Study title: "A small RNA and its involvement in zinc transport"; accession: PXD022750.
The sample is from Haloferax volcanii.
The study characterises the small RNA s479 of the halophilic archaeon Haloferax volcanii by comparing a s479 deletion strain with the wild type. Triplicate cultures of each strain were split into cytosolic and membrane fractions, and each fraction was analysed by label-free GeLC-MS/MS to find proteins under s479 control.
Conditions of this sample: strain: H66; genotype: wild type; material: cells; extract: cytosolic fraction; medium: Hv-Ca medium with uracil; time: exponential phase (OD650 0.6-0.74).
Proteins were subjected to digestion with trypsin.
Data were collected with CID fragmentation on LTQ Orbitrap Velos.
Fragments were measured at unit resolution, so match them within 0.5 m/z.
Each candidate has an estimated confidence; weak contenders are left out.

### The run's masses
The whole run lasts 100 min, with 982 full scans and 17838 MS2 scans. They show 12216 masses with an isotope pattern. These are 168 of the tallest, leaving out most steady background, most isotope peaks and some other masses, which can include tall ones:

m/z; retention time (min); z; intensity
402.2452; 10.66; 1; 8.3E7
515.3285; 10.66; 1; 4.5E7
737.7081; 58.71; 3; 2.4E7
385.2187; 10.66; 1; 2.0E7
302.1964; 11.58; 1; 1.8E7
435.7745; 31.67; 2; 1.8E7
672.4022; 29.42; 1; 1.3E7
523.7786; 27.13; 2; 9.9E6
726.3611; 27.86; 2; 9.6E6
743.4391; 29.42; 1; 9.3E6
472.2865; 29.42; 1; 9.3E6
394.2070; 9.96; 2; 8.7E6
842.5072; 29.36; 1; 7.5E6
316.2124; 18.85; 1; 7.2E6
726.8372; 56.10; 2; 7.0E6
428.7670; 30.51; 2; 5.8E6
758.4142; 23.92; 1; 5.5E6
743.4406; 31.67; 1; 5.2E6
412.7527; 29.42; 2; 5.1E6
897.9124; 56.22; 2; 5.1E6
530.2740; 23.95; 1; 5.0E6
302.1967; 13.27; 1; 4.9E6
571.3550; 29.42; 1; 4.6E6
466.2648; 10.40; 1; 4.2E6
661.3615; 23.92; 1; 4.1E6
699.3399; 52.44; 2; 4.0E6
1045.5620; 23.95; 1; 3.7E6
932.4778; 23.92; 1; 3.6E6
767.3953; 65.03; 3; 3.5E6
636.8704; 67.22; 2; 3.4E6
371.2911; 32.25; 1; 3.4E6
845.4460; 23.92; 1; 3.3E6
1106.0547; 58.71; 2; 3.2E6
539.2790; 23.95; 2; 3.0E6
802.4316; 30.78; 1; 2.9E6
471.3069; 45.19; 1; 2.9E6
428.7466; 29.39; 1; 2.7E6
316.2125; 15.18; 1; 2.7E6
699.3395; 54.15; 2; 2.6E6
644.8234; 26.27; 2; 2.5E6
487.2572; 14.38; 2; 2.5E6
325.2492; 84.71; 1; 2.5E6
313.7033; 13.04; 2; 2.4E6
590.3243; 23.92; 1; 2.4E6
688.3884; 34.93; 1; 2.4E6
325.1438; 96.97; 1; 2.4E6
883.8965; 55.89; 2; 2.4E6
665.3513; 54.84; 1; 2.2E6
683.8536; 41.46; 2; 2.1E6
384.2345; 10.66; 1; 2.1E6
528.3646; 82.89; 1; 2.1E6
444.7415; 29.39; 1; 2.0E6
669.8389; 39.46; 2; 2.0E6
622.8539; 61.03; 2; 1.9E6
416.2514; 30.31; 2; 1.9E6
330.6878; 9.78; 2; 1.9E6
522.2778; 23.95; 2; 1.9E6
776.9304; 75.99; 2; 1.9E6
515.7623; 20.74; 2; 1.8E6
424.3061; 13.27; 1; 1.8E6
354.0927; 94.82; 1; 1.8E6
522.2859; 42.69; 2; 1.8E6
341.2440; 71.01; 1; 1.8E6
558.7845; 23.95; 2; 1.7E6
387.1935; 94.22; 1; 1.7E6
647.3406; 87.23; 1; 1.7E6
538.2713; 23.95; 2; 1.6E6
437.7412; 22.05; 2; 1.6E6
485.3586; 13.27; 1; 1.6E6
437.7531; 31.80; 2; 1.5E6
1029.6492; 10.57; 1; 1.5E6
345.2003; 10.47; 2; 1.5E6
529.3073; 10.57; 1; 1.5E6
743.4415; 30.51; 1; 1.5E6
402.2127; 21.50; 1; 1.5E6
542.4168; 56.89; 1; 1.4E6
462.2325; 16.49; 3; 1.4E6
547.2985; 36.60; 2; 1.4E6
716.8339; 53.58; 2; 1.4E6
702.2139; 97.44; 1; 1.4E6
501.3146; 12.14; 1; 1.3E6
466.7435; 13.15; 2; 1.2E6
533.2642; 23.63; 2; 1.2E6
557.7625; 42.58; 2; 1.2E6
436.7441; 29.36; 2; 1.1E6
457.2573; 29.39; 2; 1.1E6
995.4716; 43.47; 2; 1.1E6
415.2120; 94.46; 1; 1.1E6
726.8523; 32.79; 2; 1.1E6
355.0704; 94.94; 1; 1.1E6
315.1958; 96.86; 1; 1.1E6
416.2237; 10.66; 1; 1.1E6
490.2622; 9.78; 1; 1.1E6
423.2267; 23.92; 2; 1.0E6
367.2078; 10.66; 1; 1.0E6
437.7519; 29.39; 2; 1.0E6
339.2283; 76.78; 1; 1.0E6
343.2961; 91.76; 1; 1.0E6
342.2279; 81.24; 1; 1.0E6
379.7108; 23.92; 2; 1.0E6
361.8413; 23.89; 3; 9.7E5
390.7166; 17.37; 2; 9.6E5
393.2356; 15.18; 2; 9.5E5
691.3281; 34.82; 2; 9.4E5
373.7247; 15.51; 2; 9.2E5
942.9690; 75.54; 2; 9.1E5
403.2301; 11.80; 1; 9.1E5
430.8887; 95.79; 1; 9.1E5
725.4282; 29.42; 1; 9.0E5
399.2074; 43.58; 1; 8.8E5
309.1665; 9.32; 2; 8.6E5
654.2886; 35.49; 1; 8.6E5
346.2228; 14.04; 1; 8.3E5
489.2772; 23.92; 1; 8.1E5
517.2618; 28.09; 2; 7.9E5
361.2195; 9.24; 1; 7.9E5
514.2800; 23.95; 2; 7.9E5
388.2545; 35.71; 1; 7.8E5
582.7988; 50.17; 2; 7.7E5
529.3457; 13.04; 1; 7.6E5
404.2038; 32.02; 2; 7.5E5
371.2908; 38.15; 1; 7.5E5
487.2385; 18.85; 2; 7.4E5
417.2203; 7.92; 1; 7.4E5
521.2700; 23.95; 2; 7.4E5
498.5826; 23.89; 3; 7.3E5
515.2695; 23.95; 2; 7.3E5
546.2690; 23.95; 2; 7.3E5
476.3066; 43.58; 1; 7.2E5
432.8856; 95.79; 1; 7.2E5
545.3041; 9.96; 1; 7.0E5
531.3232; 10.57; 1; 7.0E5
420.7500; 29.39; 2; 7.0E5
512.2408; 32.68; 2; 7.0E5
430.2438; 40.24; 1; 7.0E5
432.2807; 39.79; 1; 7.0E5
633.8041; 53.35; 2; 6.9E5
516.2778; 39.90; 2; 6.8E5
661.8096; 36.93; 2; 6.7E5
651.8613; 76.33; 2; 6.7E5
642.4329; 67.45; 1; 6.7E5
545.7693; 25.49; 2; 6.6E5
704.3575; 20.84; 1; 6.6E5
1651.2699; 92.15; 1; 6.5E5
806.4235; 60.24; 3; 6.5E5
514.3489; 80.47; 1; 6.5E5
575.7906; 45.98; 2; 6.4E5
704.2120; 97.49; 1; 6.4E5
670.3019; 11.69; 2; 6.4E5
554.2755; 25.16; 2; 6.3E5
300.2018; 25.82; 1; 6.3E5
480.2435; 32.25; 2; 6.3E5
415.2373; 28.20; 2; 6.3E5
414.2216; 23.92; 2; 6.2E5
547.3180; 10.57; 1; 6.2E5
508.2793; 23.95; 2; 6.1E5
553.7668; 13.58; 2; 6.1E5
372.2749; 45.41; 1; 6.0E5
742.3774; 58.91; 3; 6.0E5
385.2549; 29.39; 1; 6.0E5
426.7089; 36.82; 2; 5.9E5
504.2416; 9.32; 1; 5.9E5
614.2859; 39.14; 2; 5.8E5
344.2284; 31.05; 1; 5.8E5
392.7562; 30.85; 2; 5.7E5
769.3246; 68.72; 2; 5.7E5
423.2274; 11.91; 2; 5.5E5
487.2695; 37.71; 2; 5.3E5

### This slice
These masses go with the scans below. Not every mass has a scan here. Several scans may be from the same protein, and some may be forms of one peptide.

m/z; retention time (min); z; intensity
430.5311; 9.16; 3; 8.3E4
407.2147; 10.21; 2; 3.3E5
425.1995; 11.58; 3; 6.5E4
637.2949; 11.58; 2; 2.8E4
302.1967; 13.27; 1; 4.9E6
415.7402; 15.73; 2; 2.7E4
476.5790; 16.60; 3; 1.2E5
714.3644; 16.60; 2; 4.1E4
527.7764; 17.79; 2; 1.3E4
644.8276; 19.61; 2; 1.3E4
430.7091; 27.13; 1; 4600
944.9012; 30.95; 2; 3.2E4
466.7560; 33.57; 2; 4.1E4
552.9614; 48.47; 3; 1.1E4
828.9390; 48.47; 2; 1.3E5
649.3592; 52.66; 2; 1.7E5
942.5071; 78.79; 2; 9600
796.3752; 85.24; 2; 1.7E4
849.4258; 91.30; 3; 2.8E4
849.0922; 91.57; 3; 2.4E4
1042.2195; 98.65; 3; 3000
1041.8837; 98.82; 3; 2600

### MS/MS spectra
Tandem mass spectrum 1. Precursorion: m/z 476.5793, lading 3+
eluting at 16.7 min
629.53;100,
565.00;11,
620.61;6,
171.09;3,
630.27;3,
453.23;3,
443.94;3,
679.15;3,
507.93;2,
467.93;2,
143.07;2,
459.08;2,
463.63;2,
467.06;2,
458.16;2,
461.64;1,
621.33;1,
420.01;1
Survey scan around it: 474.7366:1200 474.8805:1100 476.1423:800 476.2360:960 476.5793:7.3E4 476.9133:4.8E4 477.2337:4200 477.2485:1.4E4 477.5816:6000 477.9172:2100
Top hit: AVENAGPREETVR
Confidence in the match: very likely
Close rivals: none close
Peak assignments: y7++ at 443.94; y9++ at 507.93; y10++ at 565.00; y11++ at 629.53; y12++ at 679.15; y12+++ at 453.23; b2 at 171.09; a2 at 143.07

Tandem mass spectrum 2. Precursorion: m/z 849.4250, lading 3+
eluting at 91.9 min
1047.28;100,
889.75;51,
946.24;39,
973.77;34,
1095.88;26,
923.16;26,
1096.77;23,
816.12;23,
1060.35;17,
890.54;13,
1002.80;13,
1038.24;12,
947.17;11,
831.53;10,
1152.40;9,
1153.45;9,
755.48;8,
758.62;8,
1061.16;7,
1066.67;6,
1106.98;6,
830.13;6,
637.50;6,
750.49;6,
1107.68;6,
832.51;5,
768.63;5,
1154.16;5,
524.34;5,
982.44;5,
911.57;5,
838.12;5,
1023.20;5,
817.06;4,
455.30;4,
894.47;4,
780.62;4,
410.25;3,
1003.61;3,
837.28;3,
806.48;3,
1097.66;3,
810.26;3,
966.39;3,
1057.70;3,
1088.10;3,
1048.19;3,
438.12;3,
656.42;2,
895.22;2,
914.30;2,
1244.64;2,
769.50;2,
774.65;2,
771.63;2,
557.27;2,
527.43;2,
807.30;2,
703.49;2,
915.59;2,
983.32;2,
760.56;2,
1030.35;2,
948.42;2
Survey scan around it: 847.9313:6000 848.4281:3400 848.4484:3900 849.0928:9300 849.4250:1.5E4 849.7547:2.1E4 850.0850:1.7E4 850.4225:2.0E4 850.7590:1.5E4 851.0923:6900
Top hit: ELIADLLFDADEGLAGHVSEQFR via the M+1 peak
Confidence in the match: very likely
Close rivals: none close
Peak assignments: y15++ at 816.12; y16++ at 889.75; y17++ at 946.24; y18++ at 1002.80; y19++ at 1060.35; y20++ at 1095.88; y21++ at 1152.40; b8 at 915.59; b5-H2O at 524.34

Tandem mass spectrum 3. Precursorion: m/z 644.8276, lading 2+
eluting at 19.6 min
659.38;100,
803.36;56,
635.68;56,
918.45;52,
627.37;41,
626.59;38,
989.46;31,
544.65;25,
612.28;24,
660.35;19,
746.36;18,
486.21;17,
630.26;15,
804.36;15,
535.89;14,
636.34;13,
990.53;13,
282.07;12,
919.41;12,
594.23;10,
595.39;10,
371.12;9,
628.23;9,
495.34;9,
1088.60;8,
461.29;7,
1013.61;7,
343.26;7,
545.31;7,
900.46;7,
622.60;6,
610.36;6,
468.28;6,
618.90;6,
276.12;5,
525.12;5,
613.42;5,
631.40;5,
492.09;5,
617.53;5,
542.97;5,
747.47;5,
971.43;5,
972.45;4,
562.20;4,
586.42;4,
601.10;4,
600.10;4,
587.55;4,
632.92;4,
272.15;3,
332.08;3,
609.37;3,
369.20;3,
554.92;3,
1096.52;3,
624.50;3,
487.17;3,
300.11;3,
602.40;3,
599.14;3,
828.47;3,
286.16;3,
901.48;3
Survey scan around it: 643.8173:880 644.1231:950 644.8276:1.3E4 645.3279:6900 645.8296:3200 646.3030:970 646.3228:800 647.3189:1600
Top hit: VTVADGSPTGQTR
Confidence in the match: near certain
Close rivals: none close
Peak assignments: y2 at 276.12; y4 at 461.29; y5 at 562.20; y6 at 659.38; y7 at 746.36; y8 at 803.36; y9 at 918.45; y10 at 989.46; y10++ at 495.34; y11 at 1088.60; y11++ at 544.65; b3 at 300.11; b4 at 371.12; b5 at 486.21; b7 at 630.26; b9 at 828.47; b11 at 1013.61; y9-H2O at 900.46; y10-H2O at 971.43; y11-H2O++ at 535.89; b3-H2O at 282.07; b5-H2O at 468.28; b7-H2O at 612.28; b12-H2O at 1096.52; a3 at 272.15; a4 at 343.26; precursor-H2O++ at 635.68; b5 isotope at 487.17; b7-H2O isotope at 613.42; b7 isotope at 631.40; y6 isotope at 660.35; y7 isotope at 747.47; y8 isotope at 804.36; y9 isotope at 919.41; y10 isotope at 990.53

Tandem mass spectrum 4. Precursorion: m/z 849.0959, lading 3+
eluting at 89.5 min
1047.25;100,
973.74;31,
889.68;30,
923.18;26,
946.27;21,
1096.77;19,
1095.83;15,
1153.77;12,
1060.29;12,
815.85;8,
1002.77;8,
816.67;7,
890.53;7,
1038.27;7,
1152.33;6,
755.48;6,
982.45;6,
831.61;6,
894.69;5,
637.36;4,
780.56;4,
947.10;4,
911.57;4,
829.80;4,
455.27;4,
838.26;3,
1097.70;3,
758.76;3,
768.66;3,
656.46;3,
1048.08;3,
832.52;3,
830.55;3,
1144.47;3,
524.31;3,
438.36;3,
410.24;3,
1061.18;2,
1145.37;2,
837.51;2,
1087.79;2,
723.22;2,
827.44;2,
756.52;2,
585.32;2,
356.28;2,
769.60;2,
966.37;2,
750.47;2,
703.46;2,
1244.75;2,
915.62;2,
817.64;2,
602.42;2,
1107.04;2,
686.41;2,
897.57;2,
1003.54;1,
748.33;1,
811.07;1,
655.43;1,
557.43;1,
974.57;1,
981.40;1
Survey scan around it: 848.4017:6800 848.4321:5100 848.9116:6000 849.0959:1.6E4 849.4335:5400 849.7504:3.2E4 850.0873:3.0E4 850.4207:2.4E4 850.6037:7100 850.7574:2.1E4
Top hit: ELIADLLFDADEGLAGHVSEQFR
Confidence in the match: very likely
Close rivals: none close
Peak assignments: y15++ at 815.85; y16++ at 889.68; y17++ at 946.27; y19++ at 1060.29; y20++ at 1095.83; y21++ at 1152.33; b5-H2O at 524.31; b6-H2O at 637.36

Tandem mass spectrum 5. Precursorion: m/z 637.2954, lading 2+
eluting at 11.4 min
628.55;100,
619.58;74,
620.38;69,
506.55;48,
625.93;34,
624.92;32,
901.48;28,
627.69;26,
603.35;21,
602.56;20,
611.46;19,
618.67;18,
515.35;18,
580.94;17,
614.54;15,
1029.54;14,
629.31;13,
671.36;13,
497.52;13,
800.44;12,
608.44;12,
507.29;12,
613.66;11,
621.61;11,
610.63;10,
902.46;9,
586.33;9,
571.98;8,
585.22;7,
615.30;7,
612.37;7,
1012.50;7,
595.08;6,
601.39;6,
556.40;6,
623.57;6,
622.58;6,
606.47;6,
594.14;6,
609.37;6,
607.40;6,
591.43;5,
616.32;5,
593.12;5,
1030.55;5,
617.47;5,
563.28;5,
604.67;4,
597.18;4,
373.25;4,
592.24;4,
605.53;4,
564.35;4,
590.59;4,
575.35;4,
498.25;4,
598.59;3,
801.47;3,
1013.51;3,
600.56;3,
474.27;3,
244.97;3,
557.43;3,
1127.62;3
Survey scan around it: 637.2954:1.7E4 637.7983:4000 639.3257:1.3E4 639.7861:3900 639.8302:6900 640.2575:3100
Top hit: LMQTEDNTGHK
Confidence in the match: near certain
Close rivals: none close
Peak assignments: y5 at 556.40; y6 at 671.36; y7 at 800.44; y8 at 901.48; y9 at 1029.54; y9++ at 515.35; y10++ at 580.94; b3 at 373.25; b4 at 474.27; b5 at 603.35; b10 at 1127.62; y9-NH3 at 1012.50; y10-H2O++ at 571.98; b5-NH3 at 586.33; a5 at 575.35; precursor-H2O++ at 628.55; y5 isotope at 557.43; y7 isotope at 801.47; y8 isotope at 902.46; y9-NH3 isotope at 1013.51; y9 isotope at 1030.55

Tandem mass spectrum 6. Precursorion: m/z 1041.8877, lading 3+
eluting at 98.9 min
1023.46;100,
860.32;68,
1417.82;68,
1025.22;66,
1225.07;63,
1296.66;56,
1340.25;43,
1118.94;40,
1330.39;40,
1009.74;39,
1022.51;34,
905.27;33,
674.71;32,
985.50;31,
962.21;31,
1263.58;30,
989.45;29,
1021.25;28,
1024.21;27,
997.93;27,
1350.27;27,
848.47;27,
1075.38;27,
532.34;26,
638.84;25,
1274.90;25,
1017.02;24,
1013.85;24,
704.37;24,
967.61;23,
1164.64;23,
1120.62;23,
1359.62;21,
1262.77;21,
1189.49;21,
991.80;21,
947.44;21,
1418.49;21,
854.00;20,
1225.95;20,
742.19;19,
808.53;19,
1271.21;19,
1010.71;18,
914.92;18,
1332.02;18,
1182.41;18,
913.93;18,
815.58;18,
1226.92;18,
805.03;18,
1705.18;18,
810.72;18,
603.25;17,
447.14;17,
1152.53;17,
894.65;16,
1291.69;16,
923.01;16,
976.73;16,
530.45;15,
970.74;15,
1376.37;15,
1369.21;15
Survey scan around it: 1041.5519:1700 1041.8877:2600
Top hit: GILYVDEVNLLDDHLVDLLLDAAASGVNR via the M+1 peak
Confidence in the match: very likely
Close rivals: none close
Peak assignments: y5 at 532.34; y6 at 603.25; y7 at 674.71; y9 at 860.32; b4 at 447.14; b16++ at 905.27; b21++ at 1189.49; b22++ at 1225.07; b24++ at 1296.66; b27++ at 1417.82; y18++ or y26+++ at 947.44

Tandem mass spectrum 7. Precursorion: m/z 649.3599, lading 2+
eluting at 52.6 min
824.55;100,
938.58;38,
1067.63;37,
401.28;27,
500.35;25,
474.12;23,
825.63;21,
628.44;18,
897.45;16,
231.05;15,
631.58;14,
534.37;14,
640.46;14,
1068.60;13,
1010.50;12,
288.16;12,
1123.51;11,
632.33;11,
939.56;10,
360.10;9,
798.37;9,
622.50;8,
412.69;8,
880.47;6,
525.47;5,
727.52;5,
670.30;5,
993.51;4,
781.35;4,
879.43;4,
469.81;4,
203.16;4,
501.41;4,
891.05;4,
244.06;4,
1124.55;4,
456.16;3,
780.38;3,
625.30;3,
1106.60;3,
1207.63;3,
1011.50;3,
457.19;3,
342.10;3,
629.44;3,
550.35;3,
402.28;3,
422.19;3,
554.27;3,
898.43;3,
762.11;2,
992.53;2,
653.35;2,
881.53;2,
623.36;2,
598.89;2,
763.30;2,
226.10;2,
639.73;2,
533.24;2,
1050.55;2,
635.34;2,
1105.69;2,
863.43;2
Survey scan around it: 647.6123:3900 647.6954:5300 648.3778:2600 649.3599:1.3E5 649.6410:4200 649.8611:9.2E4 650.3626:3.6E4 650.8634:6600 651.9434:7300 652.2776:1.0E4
Top hit: TEENPVQVLIR
Confidence in the match: near certain
Close rivals: none close
Peak assignments: y2 at 288.16; y3 at 401.28; y4 at 500.35; y5 at 628.44; y6 at 727.52; y7 at 824.55; y7++ at 412.69; y8 at 938.58; y8++ at 469.81; y9 at 1067.63; y9++ at 534.37; y10++ at 598.89; b2 at 231.05; b3 at 360.10; b4 at 474.12; b6 at 670.30; b7 at 798.37; b8 at 897.45; b9 at 1010.50; b10 at 1123.51; y9-NH3 at 1050.55; b3-H2O at 342.10; b4-H2O at 456.16; b5-NH3 at 554.27; b6-NH3 at 653.35; b7-H2O at 780.38; b7-NH3 at 781.35; b8-H2O at 879.43; b8-NH3 at 880.47; b9-H2O at 992.53; b9-NH3 at 993.51; b10-NH3 at 1106.60; a2 at 203.16; precursor-H2O++ at 640.46; y3 isotope at 402.28; y4 isotope at 501.41; y5 isotope at 629.44; y7 isotope at 825.63; b8-NH3 isotope at 881.53; b8 isotope at 898.43; y8 isotope at 939.56; b9 isotope at 1011.50; y9 isotope at 1068.60; b10 isotope at 1124.55

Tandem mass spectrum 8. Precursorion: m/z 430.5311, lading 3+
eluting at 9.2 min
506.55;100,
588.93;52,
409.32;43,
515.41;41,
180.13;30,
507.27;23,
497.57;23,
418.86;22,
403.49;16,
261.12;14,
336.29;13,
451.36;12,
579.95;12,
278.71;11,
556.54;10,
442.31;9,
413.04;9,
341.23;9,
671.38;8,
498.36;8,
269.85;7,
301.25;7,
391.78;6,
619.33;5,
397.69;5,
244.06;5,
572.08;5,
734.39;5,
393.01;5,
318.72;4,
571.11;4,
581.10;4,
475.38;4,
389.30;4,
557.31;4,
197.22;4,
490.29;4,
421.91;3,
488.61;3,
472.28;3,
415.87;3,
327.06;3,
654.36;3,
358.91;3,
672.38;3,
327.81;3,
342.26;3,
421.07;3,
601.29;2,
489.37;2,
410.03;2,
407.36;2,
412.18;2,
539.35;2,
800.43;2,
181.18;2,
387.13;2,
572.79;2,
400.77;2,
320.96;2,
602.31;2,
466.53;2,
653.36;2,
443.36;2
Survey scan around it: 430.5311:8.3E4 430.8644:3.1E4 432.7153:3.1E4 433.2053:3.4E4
Against scan 5, the neutral mass is about 16.00 Da heavier. Shared peaks include that scan's y6, y7 and y9++. Shifted by that mass, divided by the ion's charge: scan 5's b3 to 389.30, b4 to 490.29, b5 to 619.33, y10++ to 588.93.
Top hit: LM[+15.9949]QTEDNTGHK
Confidence in the match: near certain
Close rivals: none close
Peak assignments: y3 at 341.23; y4 at 442.31; y5++ at 278.71; y6 at 671.38; y6++ at 336.29; y7 at 800.43; y8++ at 451.36; y9++ at 515.41; y10++ at 588.93; b2 at 261.12; b3 at 389.30; b4 at 490.29; b5 at 619.33; b6 at 734.39; y10-H2O++ at 579.95; b4-H2O at 472.28; b5-H2O at 601.29; y4 isotope at 443.36; y6 isotope at 672.38

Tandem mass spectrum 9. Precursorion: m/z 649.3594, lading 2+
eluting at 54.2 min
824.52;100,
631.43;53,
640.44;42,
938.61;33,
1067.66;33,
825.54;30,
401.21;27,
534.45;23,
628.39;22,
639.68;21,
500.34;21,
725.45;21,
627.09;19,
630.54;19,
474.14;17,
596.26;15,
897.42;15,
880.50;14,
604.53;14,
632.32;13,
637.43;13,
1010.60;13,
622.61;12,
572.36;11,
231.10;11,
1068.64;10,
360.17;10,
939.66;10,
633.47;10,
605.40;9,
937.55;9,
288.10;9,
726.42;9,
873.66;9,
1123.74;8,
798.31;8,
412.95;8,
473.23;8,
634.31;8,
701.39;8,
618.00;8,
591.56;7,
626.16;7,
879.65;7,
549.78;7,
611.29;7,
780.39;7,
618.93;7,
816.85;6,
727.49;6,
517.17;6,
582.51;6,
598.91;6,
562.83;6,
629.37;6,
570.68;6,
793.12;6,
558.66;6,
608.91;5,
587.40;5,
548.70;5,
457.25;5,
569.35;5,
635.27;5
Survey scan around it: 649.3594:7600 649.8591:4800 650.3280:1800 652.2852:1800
The same precursor as scan 7, but 2 min later. Recurring here: that scan's y4, y5, y7, y7++, y8, y9, y9++ and y10++.
Top hit: TEENPVQVLIR
Confidence in the match: near certain
Close rivals: none close
Peak assignments: y2 at 288.10; y3 at 401.21; y4 at 500.34; y5 at 628.39; y7 at 824.52; y7++ at 412.95; y8 at 938.61; y9 at 1067.66; y9++ at 534.45; y10++ at 598.91; b2 at 231.10; b3 at 360.17; b4 at 474.14; b7 at 798.31; b8 at 897.42; b9 at 1010.60; b10 at 1123.74; y5-NH3 at 611.29; b4-NH3 at 457.25; b7-H2O at 780.39; precursor-H2O++ at 640.44; y5 isotope at 629.37; y7 isotope at 825.54; y8 isotope at 939.66; y9 isotope at 1068.64

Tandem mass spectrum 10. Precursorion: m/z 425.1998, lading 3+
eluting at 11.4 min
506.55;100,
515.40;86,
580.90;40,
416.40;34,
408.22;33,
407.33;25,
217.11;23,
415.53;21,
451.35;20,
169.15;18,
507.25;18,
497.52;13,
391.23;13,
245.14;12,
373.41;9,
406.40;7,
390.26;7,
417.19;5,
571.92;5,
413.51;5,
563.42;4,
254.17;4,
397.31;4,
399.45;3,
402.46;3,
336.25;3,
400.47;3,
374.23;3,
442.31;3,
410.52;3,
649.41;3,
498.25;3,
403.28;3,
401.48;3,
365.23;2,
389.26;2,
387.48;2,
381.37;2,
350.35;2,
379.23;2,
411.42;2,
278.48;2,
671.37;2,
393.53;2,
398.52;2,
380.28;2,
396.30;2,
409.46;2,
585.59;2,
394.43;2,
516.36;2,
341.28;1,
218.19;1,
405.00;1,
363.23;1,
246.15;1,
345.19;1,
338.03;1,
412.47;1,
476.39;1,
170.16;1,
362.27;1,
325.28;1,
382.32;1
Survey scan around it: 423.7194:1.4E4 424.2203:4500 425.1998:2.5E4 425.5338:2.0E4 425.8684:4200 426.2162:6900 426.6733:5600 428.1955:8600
The same neutral mass as scan 5, at another charge and at about the same time. Shared peaks include scan 5's b3, y9++ and y10++.
Top hit: LMQTEDNTGHK
Confidence in the match: near certain
Close rivals: none close
Peak assignments: y6++ at 336.25; y8++ at 451.35; y9++ at 515.40; y10++ at 580.90; b2 at 245.14; b3 at 373.41; b7++ at 416.40; a2 at 217.11; b3 isotope at 374.23

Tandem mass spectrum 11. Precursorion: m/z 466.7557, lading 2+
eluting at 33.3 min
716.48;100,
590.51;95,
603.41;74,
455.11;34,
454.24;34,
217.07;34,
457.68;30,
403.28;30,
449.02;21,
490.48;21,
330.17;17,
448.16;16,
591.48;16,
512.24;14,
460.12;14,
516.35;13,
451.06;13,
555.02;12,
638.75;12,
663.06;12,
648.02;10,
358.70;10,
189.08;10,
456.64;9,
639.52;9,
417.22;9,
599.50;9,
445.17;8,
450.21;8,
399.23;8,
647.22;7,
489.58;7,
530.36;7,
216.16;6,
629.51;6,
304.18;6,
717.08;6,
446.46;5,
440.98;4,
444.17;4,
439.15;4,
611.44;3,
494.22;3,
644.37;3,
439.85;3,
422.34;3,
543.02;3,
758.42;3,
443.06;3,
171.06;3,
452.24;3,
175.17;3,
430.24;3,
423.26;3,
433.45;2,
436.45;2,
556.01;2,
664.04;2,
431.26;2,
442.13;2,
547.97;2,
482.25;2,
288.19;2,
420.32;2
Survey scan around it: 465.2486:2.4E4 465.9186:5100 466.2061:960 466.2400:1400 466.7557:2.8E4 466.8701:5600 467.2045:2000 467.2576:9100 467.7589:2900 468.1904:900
Top hit: SEISIVER
Confidence in the match: near certain
Close rivals: none close
Peak assignments: y1 at 175.17; y2 at 304.18; y3 at 403.28; y4 at 516.35; y5 at 603.41; y6 at 716.48; y6++ at 358.70; b2 at 217.07; b3 at 330.17; b4 at 417.22; b5 at 530.36; b6 at 629.51; b7 at 758.42; b4-H2O at 399.23; b5-H2O at 512.24; b6-H2O at 611.44; a2 at 189.08; precursor-H2O++ at 457.68

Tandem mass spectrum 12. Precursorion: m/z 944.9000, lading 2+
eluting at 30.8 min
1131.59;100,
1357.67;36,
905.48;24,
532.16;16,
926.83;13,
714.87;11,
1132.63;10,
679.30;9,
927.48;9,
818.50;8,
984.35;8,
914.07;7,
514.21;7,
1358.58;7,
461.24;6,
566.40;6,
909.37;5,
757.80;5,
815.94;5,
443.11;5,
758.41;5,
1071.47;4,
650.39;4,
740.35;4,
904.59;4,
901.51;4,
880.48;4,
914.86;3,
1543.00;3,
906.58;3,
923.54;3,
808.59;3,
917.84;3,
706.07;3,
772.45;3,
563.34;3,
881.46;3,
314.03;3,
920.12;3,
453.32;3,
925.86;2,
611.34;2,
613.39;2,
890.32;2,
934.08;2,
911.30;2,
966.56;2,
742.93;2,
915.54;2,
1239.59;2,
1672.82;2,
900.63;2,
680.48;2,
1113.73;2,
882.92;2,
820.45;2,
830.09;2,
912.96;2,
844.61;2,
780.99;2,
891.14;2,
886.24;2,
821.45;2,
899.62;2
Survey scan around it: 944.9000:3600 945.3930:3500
Top hit: [+42.0106]-SESDAPEPESPASSEEAK
Confidence in the match: near certain
Close rivals: none close
Peak assignments: y5 at 563.34; y6 at 650.39; y8 at 818.50; y9 at 905.48; y9++ at 453.32; y11 at 1131.59; y11++ at 566.40; y13 at 1357.67; y13++ at 679.30; y14++ at 714.87; y15++ at 772.45; y16++ at 815.94; y17++ at 880.48; b4 at 461.24; b5 at 532.16; b7 at 758.41; b9 at 984.35; b10 at 1071.47; b12 at 1239.59; b4-H2O at 443.11; b5-H2O at 514.21; b6-H2O at 611.34; b7-H2O at 740.35; b9-H2O at 966.56; y9 isotope at 906.58; y11 isotope at 1132.63; y13 isotope at 1358.58

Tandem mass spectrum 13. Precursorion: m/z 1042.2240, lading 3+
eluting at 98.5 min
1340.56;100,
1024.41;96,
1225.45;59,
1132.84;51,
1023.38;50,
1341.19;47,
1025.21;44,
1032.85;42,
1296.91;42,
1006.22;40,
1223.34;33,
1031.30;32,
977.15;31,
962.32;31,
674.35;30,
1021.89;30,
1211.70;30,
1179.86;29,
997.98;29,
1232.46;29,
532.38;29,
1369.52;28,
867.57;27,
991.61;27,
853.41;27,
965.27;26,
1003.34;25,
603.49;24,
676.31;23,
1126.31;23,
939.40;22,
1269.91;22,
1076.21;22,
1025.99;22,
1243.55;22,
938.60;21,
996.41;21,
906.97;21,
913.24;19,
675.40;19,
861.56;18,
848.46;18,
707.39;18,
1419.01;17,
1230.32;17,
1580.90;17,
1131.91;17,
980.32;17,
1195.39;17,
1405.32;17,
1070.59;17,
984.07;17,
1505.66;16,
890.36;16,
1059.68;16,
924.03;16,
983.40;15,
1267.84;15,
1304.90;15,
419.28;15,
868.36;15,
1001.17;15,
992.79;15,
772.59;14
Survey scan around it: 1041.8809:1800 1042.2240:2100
Top hit: GILYVDEVNLLDDHLVDLLLDAAASGVNR via the M+2 peak
Confidence in the match: long shot
Close rivals: none close
Peak assignments: y5 at 532.38; y6 at 603.49; y7 at 674.35; y17++ at 890.36; b9 at 1003.34; b17++ at 962.32; b22++ at 1225.45; y18-H2O++ at 938.60; b11-H2O at 1211.70; a4 at 419.28; y14++ or y20+++ at 707.39

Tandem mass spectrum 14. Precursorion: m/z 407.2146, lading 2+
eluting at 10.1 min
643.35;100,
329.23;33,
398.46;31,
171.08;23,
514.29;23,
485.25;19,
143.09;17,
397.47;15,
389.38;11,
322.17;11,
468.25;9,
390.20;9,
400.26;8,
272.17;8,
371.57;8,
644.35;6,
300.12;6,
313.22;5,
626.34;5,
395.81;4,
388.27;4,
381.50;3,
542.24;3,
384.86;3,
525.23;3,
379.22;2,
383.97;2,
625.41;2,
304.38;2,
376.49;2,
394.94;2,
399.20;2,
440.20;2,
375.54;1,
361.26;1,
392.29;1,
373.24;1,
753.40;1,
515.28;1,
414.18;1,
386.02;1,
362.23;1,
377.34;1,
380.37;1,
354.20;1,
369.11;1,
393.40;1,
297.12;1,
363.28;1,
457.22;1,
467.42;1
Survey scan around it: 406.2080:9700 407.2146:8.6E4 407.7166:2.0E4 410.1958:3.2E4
Top hit: AVENAGPR
Confidence in the match: near certain
Close rivals: none close
Peak assignments: y3 at 329.23; y4 at 400.26; y5 at 514.29; y6 at 643.35; y6++ at 322.17; b2 at 171.08; b3 at 300.12; b5 at 485.25; b6 at 542.24; y6-H2O at 625.41; y6-NH3 at 626.34; y6-H2O++ at 313.22; b5-NH3 at 468.25; b6-NH3 at 525.23; a2 at 143.09; precursor-H2O++ at 398.46; y5 isotope at 515.28; y6 isotope at 644.35

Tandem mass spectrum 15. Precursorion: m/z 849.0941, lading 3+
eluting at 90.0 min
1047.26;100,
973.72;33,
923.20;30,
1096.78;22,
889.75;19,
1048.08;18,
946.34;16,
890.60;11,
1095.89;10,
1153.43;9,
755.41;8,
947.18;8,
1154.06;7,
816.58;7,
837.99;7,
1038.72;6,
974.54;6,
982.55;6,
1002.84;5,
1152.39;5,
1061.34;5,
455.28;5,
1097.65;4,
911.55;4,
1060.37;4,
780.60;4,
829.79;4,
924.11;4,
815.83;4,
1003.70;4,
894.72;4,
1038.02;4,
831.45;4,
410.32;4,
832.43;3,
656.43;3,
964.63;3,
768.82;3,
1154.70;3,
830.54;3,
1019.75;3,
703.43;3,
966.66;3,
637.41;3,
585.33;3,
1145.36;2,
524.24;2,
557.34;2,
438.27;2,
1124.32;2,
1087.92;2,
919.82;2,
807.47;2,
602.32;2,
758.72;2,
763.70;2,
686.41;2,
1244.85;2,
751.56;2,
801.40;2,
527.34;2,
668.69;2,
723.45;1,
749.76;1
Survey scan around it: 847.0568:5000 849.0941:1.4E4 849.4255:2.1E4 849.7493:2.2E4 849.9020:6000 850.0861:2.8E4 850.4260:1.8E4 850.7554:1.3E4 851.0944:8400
Same precursor as scan 4. Recurring here: scan 4's y15++, y16++, y17++ and y20++.
Top hit: ELIADLLFDADEGLAGHVSEQFR
Confidence in the match: likely
Close rivals: none close
Peak assignments: y15++ at 815.83; y16++ at 889.75; y17++ at 946.34; y20++ at 1095.89; b5-H2O at 524.24; b6-H2O at 637.41

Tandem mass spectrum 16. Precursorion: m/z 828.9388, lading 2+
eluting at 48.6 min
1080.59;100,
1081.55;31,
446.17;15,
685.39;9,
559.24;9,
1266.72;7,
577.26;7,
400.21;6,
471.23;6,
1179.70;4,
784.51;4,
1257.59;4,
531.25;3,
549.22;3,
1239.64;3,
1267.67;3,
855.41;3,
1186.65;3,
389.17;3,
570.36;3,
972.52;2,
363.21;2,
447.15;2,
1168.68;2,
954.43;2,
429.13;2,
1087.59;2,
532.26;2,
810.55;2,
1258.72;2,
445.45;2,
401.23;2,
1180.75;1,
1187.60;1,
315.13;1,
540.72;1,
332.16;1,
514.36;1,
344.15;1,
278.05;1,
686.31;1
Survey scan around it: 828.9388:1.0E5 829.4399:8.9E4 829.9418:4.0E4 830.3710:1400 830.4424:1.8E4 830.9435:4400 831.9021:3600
Top hit: YGGISVPQAVDVAPQR
Confidence in the match: near certain
Close rivals: none close
Peak assignments: y3 at 400.21; y4 at 471.23; y5 at 570.36; y6 at 685.39; y7 at 784.51; y10 at 1080.59; y11 at 1179.70; y12 at 1266.72; b6 at 577.26; b10 at 972.52; b11 at 1087.59; b12 at 1186.65; b13 at 1257.59; b6-H2O at 559.24; b10-H2O at 954.43; b12-H2O at 1168.68; b13-H2O at 1239.64; a4 at 363.21; a6 at 549.22; y3 isotope at 401.23; y6 isotope at 686.31; y10 isotope at 1081.55; y11 isotope at 1180.75; b12 isotope at 1187.60; b13 isotope at 1258.72; y12 isotope at 1267.67

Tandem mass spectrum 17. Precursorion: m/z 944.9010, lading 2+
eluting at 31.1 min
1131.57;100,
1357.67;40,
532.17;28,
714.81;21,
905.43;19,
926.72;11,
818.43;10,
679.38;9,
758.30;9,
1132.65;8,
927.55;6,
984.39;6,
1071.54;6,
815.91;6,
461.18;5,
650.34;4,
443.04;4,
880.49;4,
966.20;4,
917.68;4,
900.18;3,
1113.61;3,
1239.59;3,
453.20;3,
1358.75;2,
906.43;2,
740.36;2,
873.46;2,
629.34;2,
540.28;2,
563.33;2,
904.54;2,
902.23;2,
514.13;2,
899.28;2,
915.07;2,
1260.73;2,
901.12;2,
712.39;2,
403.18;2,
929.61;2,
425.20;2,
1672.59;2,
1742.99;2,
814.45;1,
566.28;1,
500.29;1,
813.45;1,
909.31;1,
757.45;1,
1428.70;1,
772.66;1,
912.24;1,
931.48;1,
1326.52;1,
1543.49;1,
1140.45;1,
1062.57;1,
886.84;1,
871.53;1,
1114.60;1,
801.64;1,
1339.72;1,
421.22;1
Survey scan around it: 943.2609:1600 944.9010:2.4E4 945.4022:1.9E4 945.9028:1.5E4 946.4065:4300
Same precursor as scan 12 and at about the same time. The peaks in common include that scan's y9, y9++, y11, y13, y13++, y14++, y16++ and y17++.
Top hit: [+42.0106]-SESDAPEPESPASSEEAK
Confidence in the match: near certain
Close rivals: none close
Peak assignments: y5 at 563.33; y6 at 650.34; y8 at 818.43; y9 at 905.43; y9++ at 453.20; y11 at 1131.57; y13 at 1357.67; y13++ at 679.38; y14++ at 714.81; y16++ at 815.91; y17++ at 880.49; b4 at 461.18; b5 at 532.17; b6 at 629.34; b7 at 758.30; b9 at 984.39; b10 at 1071.54; b12 at 1239.59; b13 at 1326.52; y11-H2O at 1113.61; b4-H2O at 443.04; b7-H2O at 740.36; y9 isotope at 906.43; y11 isotope at 1132.65; y13 isotope at 1358.75

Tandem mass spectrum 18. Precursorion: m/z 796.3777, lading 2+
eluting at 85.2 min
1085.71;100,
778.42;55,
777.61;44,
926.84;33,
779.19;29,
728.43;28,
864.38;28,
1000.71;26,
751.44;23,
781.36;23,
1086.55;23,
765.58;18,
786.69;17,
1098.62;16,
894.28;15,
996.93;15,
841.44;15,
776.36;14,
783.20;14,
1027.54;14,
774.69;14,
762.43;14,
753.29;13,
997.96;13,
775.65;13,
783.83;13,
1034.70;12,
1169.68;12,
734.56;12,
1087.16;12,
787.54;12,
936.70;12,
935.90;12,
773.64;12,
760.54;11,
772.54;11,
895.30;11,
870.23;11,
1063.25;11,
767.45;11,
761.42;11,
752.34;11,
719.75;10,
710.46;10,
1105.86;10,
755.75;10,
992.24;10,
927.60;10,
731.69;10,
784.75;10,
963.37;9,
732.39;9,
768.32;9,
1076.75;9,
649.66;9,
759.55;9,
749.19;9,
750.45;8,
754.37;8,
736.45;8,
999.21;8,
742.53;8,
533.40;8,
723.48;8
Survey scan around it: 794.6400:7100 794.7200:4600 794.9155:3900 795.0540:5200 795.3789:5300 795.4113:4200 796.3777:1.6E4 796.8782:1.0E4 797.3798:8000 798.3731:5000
Top hit: DEALEAVLDAAAEQF
Confidence in the match: very likely
Close rivals: none close
Peak assignments: y7 at 751.44; y8 at 864.38; y10 at 1034.70; b7 at 728.43; b8 at 841.44; b10 at 1027.54; b11 at 1098.62; b12 at 1169.68; y7 isotope at 752.34

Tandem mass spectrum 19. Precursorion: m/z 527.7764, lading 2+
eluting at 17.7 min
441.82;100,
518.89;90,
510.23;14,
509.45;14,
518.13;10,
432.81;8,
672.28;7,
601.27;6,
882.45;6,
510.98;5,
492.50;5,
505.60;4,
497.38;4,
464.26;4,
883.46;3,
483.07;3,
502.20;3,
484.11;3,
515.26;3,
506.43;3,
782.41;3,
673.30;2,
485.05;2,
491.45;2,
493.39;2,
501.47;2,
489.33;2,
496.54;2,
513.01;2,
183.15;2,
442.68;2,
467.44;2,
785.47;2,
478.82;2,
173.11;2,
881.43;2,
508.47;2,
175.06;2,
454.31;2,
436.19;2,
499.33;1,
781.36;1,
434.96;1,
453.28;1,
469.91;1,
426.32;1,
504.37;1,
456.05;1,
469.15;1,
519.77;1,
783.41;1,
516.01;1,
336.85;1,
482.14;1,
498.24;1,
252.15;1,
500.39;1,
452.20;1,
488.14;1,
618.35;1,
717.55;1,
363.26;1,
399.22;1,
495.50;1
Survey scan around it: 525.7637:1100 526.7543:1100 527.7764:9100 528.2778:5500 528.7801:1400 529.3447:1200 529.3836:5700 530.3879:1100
Top hit: ATPIAHTMGR
Confidence in the match: near certain
Close rivals: none close
Peak assignments: y4 at 464.26; y5 at 601.27; y6 at 672.28; y8 at 882.45; y8++ at 441.82; y9++ at 492.50; precursor-H2O++ at 518.89; y6 isotope at 673.30; y8 isotope at 883.46

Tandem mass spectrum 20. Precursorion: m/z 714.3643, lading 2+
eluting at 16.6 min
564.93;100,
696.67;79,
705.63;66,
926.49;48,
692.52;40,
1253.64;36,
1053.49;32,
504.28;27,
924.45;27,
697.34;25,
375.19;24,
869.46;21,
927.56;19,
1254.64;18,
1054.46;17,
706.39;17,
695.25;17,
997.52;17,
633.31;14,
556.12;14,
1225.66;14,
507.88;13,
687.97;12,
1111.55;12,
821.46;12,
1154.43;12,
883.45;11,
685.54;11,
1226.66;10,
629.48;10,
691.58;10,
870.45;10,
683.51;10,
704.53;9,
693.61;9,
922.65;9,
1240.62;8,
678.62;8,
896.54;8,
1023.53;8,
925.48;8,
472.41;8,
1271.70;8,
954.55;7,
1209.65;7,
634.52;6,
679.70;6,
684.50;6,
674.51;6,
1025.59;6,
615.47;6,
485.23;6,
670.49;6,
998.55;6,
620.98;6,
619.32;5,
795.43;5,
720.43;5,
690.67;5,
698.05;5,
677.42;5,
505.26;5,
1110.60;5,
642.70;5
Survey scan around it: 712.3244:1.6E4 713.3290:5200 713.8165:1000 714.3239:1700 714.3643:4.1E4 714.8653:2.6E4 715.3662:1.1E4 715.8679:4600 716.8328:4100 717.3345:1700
Same neutral mass as scan 1, at another charge and at about the same time. Shared peaks include scan 1's y9++, y10++ and y11++.
Top hit: AVENAGPREETVR
Confidence in the match: near certain
Close rivals: none close
Peak assignments: y3 at 375.19; y4 at 504.28; y5 at 633.31; y8++ at 472.41; y9++ at 507.88; y10++ at 564.93; y11++ at 629.48; b5 at 485.23; b8 at 795.43; b9 at 924.45; b10 at 1053.49; b11 at 1154.43; b12 at 1253.64; y7-NH3 at 869.46; y8-NH3 at 926.49; y9-NH3 at 997.52; y10-H2O at 1110.60; y10-NH3 at 1111.55; y11-NH3 at 1240.62; a10 at 1025.59; a12 at 1225.66; precursor-H2O++ at 705.63; y4 isotope at 505.26; y7-NH3 isotope at 870.45; y8-NH3 isotope at 927.56; y9-NH3 isotope at 998.55; b10 isotope at 1054.46; b12 isotope at 1254.64

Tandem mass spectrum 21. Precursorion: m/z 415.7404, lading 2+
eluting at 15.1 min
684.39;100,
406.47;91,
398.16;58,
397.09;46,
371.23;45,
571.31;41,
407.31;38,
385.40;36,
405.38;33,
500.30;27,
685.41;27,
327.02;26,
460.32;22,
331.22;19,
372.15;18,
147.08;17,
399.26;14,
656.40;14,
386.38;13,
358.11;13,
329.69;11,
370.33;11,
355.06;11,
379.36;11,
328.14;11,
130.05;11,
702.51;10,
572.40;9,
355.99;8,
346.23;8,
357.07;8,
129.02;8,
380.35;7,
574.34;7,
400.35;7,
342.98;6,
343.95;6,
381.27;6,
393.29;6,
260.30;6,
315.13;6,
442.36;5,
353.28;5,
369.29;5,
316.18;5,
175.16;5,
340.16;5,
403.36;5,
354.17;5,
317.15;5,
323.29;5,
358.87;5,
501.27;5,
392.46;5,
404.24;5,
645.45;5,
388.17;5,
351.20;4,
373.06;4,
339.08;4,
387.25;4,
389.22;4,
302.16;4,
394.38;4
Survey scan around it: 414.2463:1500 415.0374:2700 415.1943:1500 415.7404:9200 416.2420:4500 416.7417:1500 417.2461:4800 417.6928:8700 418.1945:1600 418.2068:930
Top hit: RVDEALK
Confidence in the match: near certain
Close rivals: none close
Peak assignments: y1 at 147.08; y2 at 260.30; y3 at 331.22; y4 at 460.32; b3 at 371.23; b4 at 500.30; b5 at 571.31; b6 at 684.39; y1-NH3 at 130.05; y4-H2O at 442.36; b3-H2O at 353.28; y6-H2O or a6 at 656.40; precursor-H2O++ at 406.47; b4 isotope at 501.27; b5 isotope at 572.40; b6 isotope at 685.41

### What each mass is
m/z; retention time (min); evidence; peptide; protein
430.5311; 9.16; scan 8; LM[+15.9949]QTEDNTGHK; rps7
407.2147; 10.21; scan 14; AVENAGPR; rps7
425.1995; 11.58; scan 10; LMQTEDNTGHK; rps7
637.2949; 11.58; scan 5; LMQTEDNTGHK; rps7
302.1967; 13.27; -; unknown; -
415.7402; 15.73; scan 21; RVDEALK; rps7
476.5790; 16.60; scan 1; AVENAGPREETVR; rps7
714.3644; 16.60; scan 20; AVENAGPREETVR; rps7
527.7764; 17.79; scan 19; ATPIAHTMGR; rps7
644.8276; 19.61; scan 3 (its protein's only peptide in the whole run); VTVADGSPTGQTR; VWA domain-containing protein (A0A6C0UTJ8) (rests on one peptide)
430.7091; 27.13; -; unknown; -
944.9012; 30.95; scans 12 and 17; [+42.0106]-SESDAPEPESPASSEEAK; rps7
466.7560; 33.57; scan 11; SEISIVER; rps7
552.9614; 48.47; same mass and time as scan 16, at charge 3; YGGISVPQAVDVAPQR; rps7
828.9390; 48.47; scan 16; YGGISVPQAVDVAPQR; rps7
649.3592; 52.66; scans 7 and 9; TEENPVQVLIR; rps7
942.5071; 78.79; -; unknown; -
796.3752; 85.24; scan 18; DEALEAVLDAAAEQF; S1 RNA-binding domain-containing protein (A0A8T5CIK7)
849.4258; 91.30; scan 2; ELIADLLFDADEGLAGHVSEQFR via the M+1 peak; S1 RNA-binding domain-containing protein (A0A8T5CIK7)
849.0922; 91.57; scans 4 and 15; ELIADLLFDADEGLAGHVSEQFR; S1 RNA-binding domain-containing protein (A0A8T5CIK7)
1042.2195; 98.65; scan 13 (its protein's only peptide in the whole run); GILYVDEVNLLDDHLVDLLLDAAASGVNR via the M+2 peak (only a guess); VWA domain-containing protein (A0A6C0UTJ8), if the peptide is right (rests on one peptide)
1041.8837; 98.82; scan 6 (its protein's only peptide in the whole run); GILYVDEVNLLDDHLVDLLLDAAASGVNR via the M+1 peak; VWA domain-containing protein (A0A6C0UTJ8) (rests on one peptide)

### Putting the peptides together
- Scans 1, 5, 7, 8, 9, 10, 11, 12, 14, 16, 17, 19, 20 and 21: 9 peptides of Small ribosomal subunit protein uS7 (rps7, A0A8T5C136). These scans cover residues 2-19, 46-55, 64-71, 76-86, 104-127 and 130-152 of its 204 residues.
- Scans 2, 4 and 18: 2 peptides of S1 RNA-binding domain-containing protein (JK351_16255, A0A8T5CIK7). These scans cover residues 581-603 and 715-729 of its 729 residues. Scan 15 may belong here too.
- Scans 3 and 6: 2 peptides of VWA domain-containing protein (G3A49_06930, A0A6C0UTJ8). These scans cover residues 135-163 and 648-660 of its 718 residues. Scan 13 may belong here too.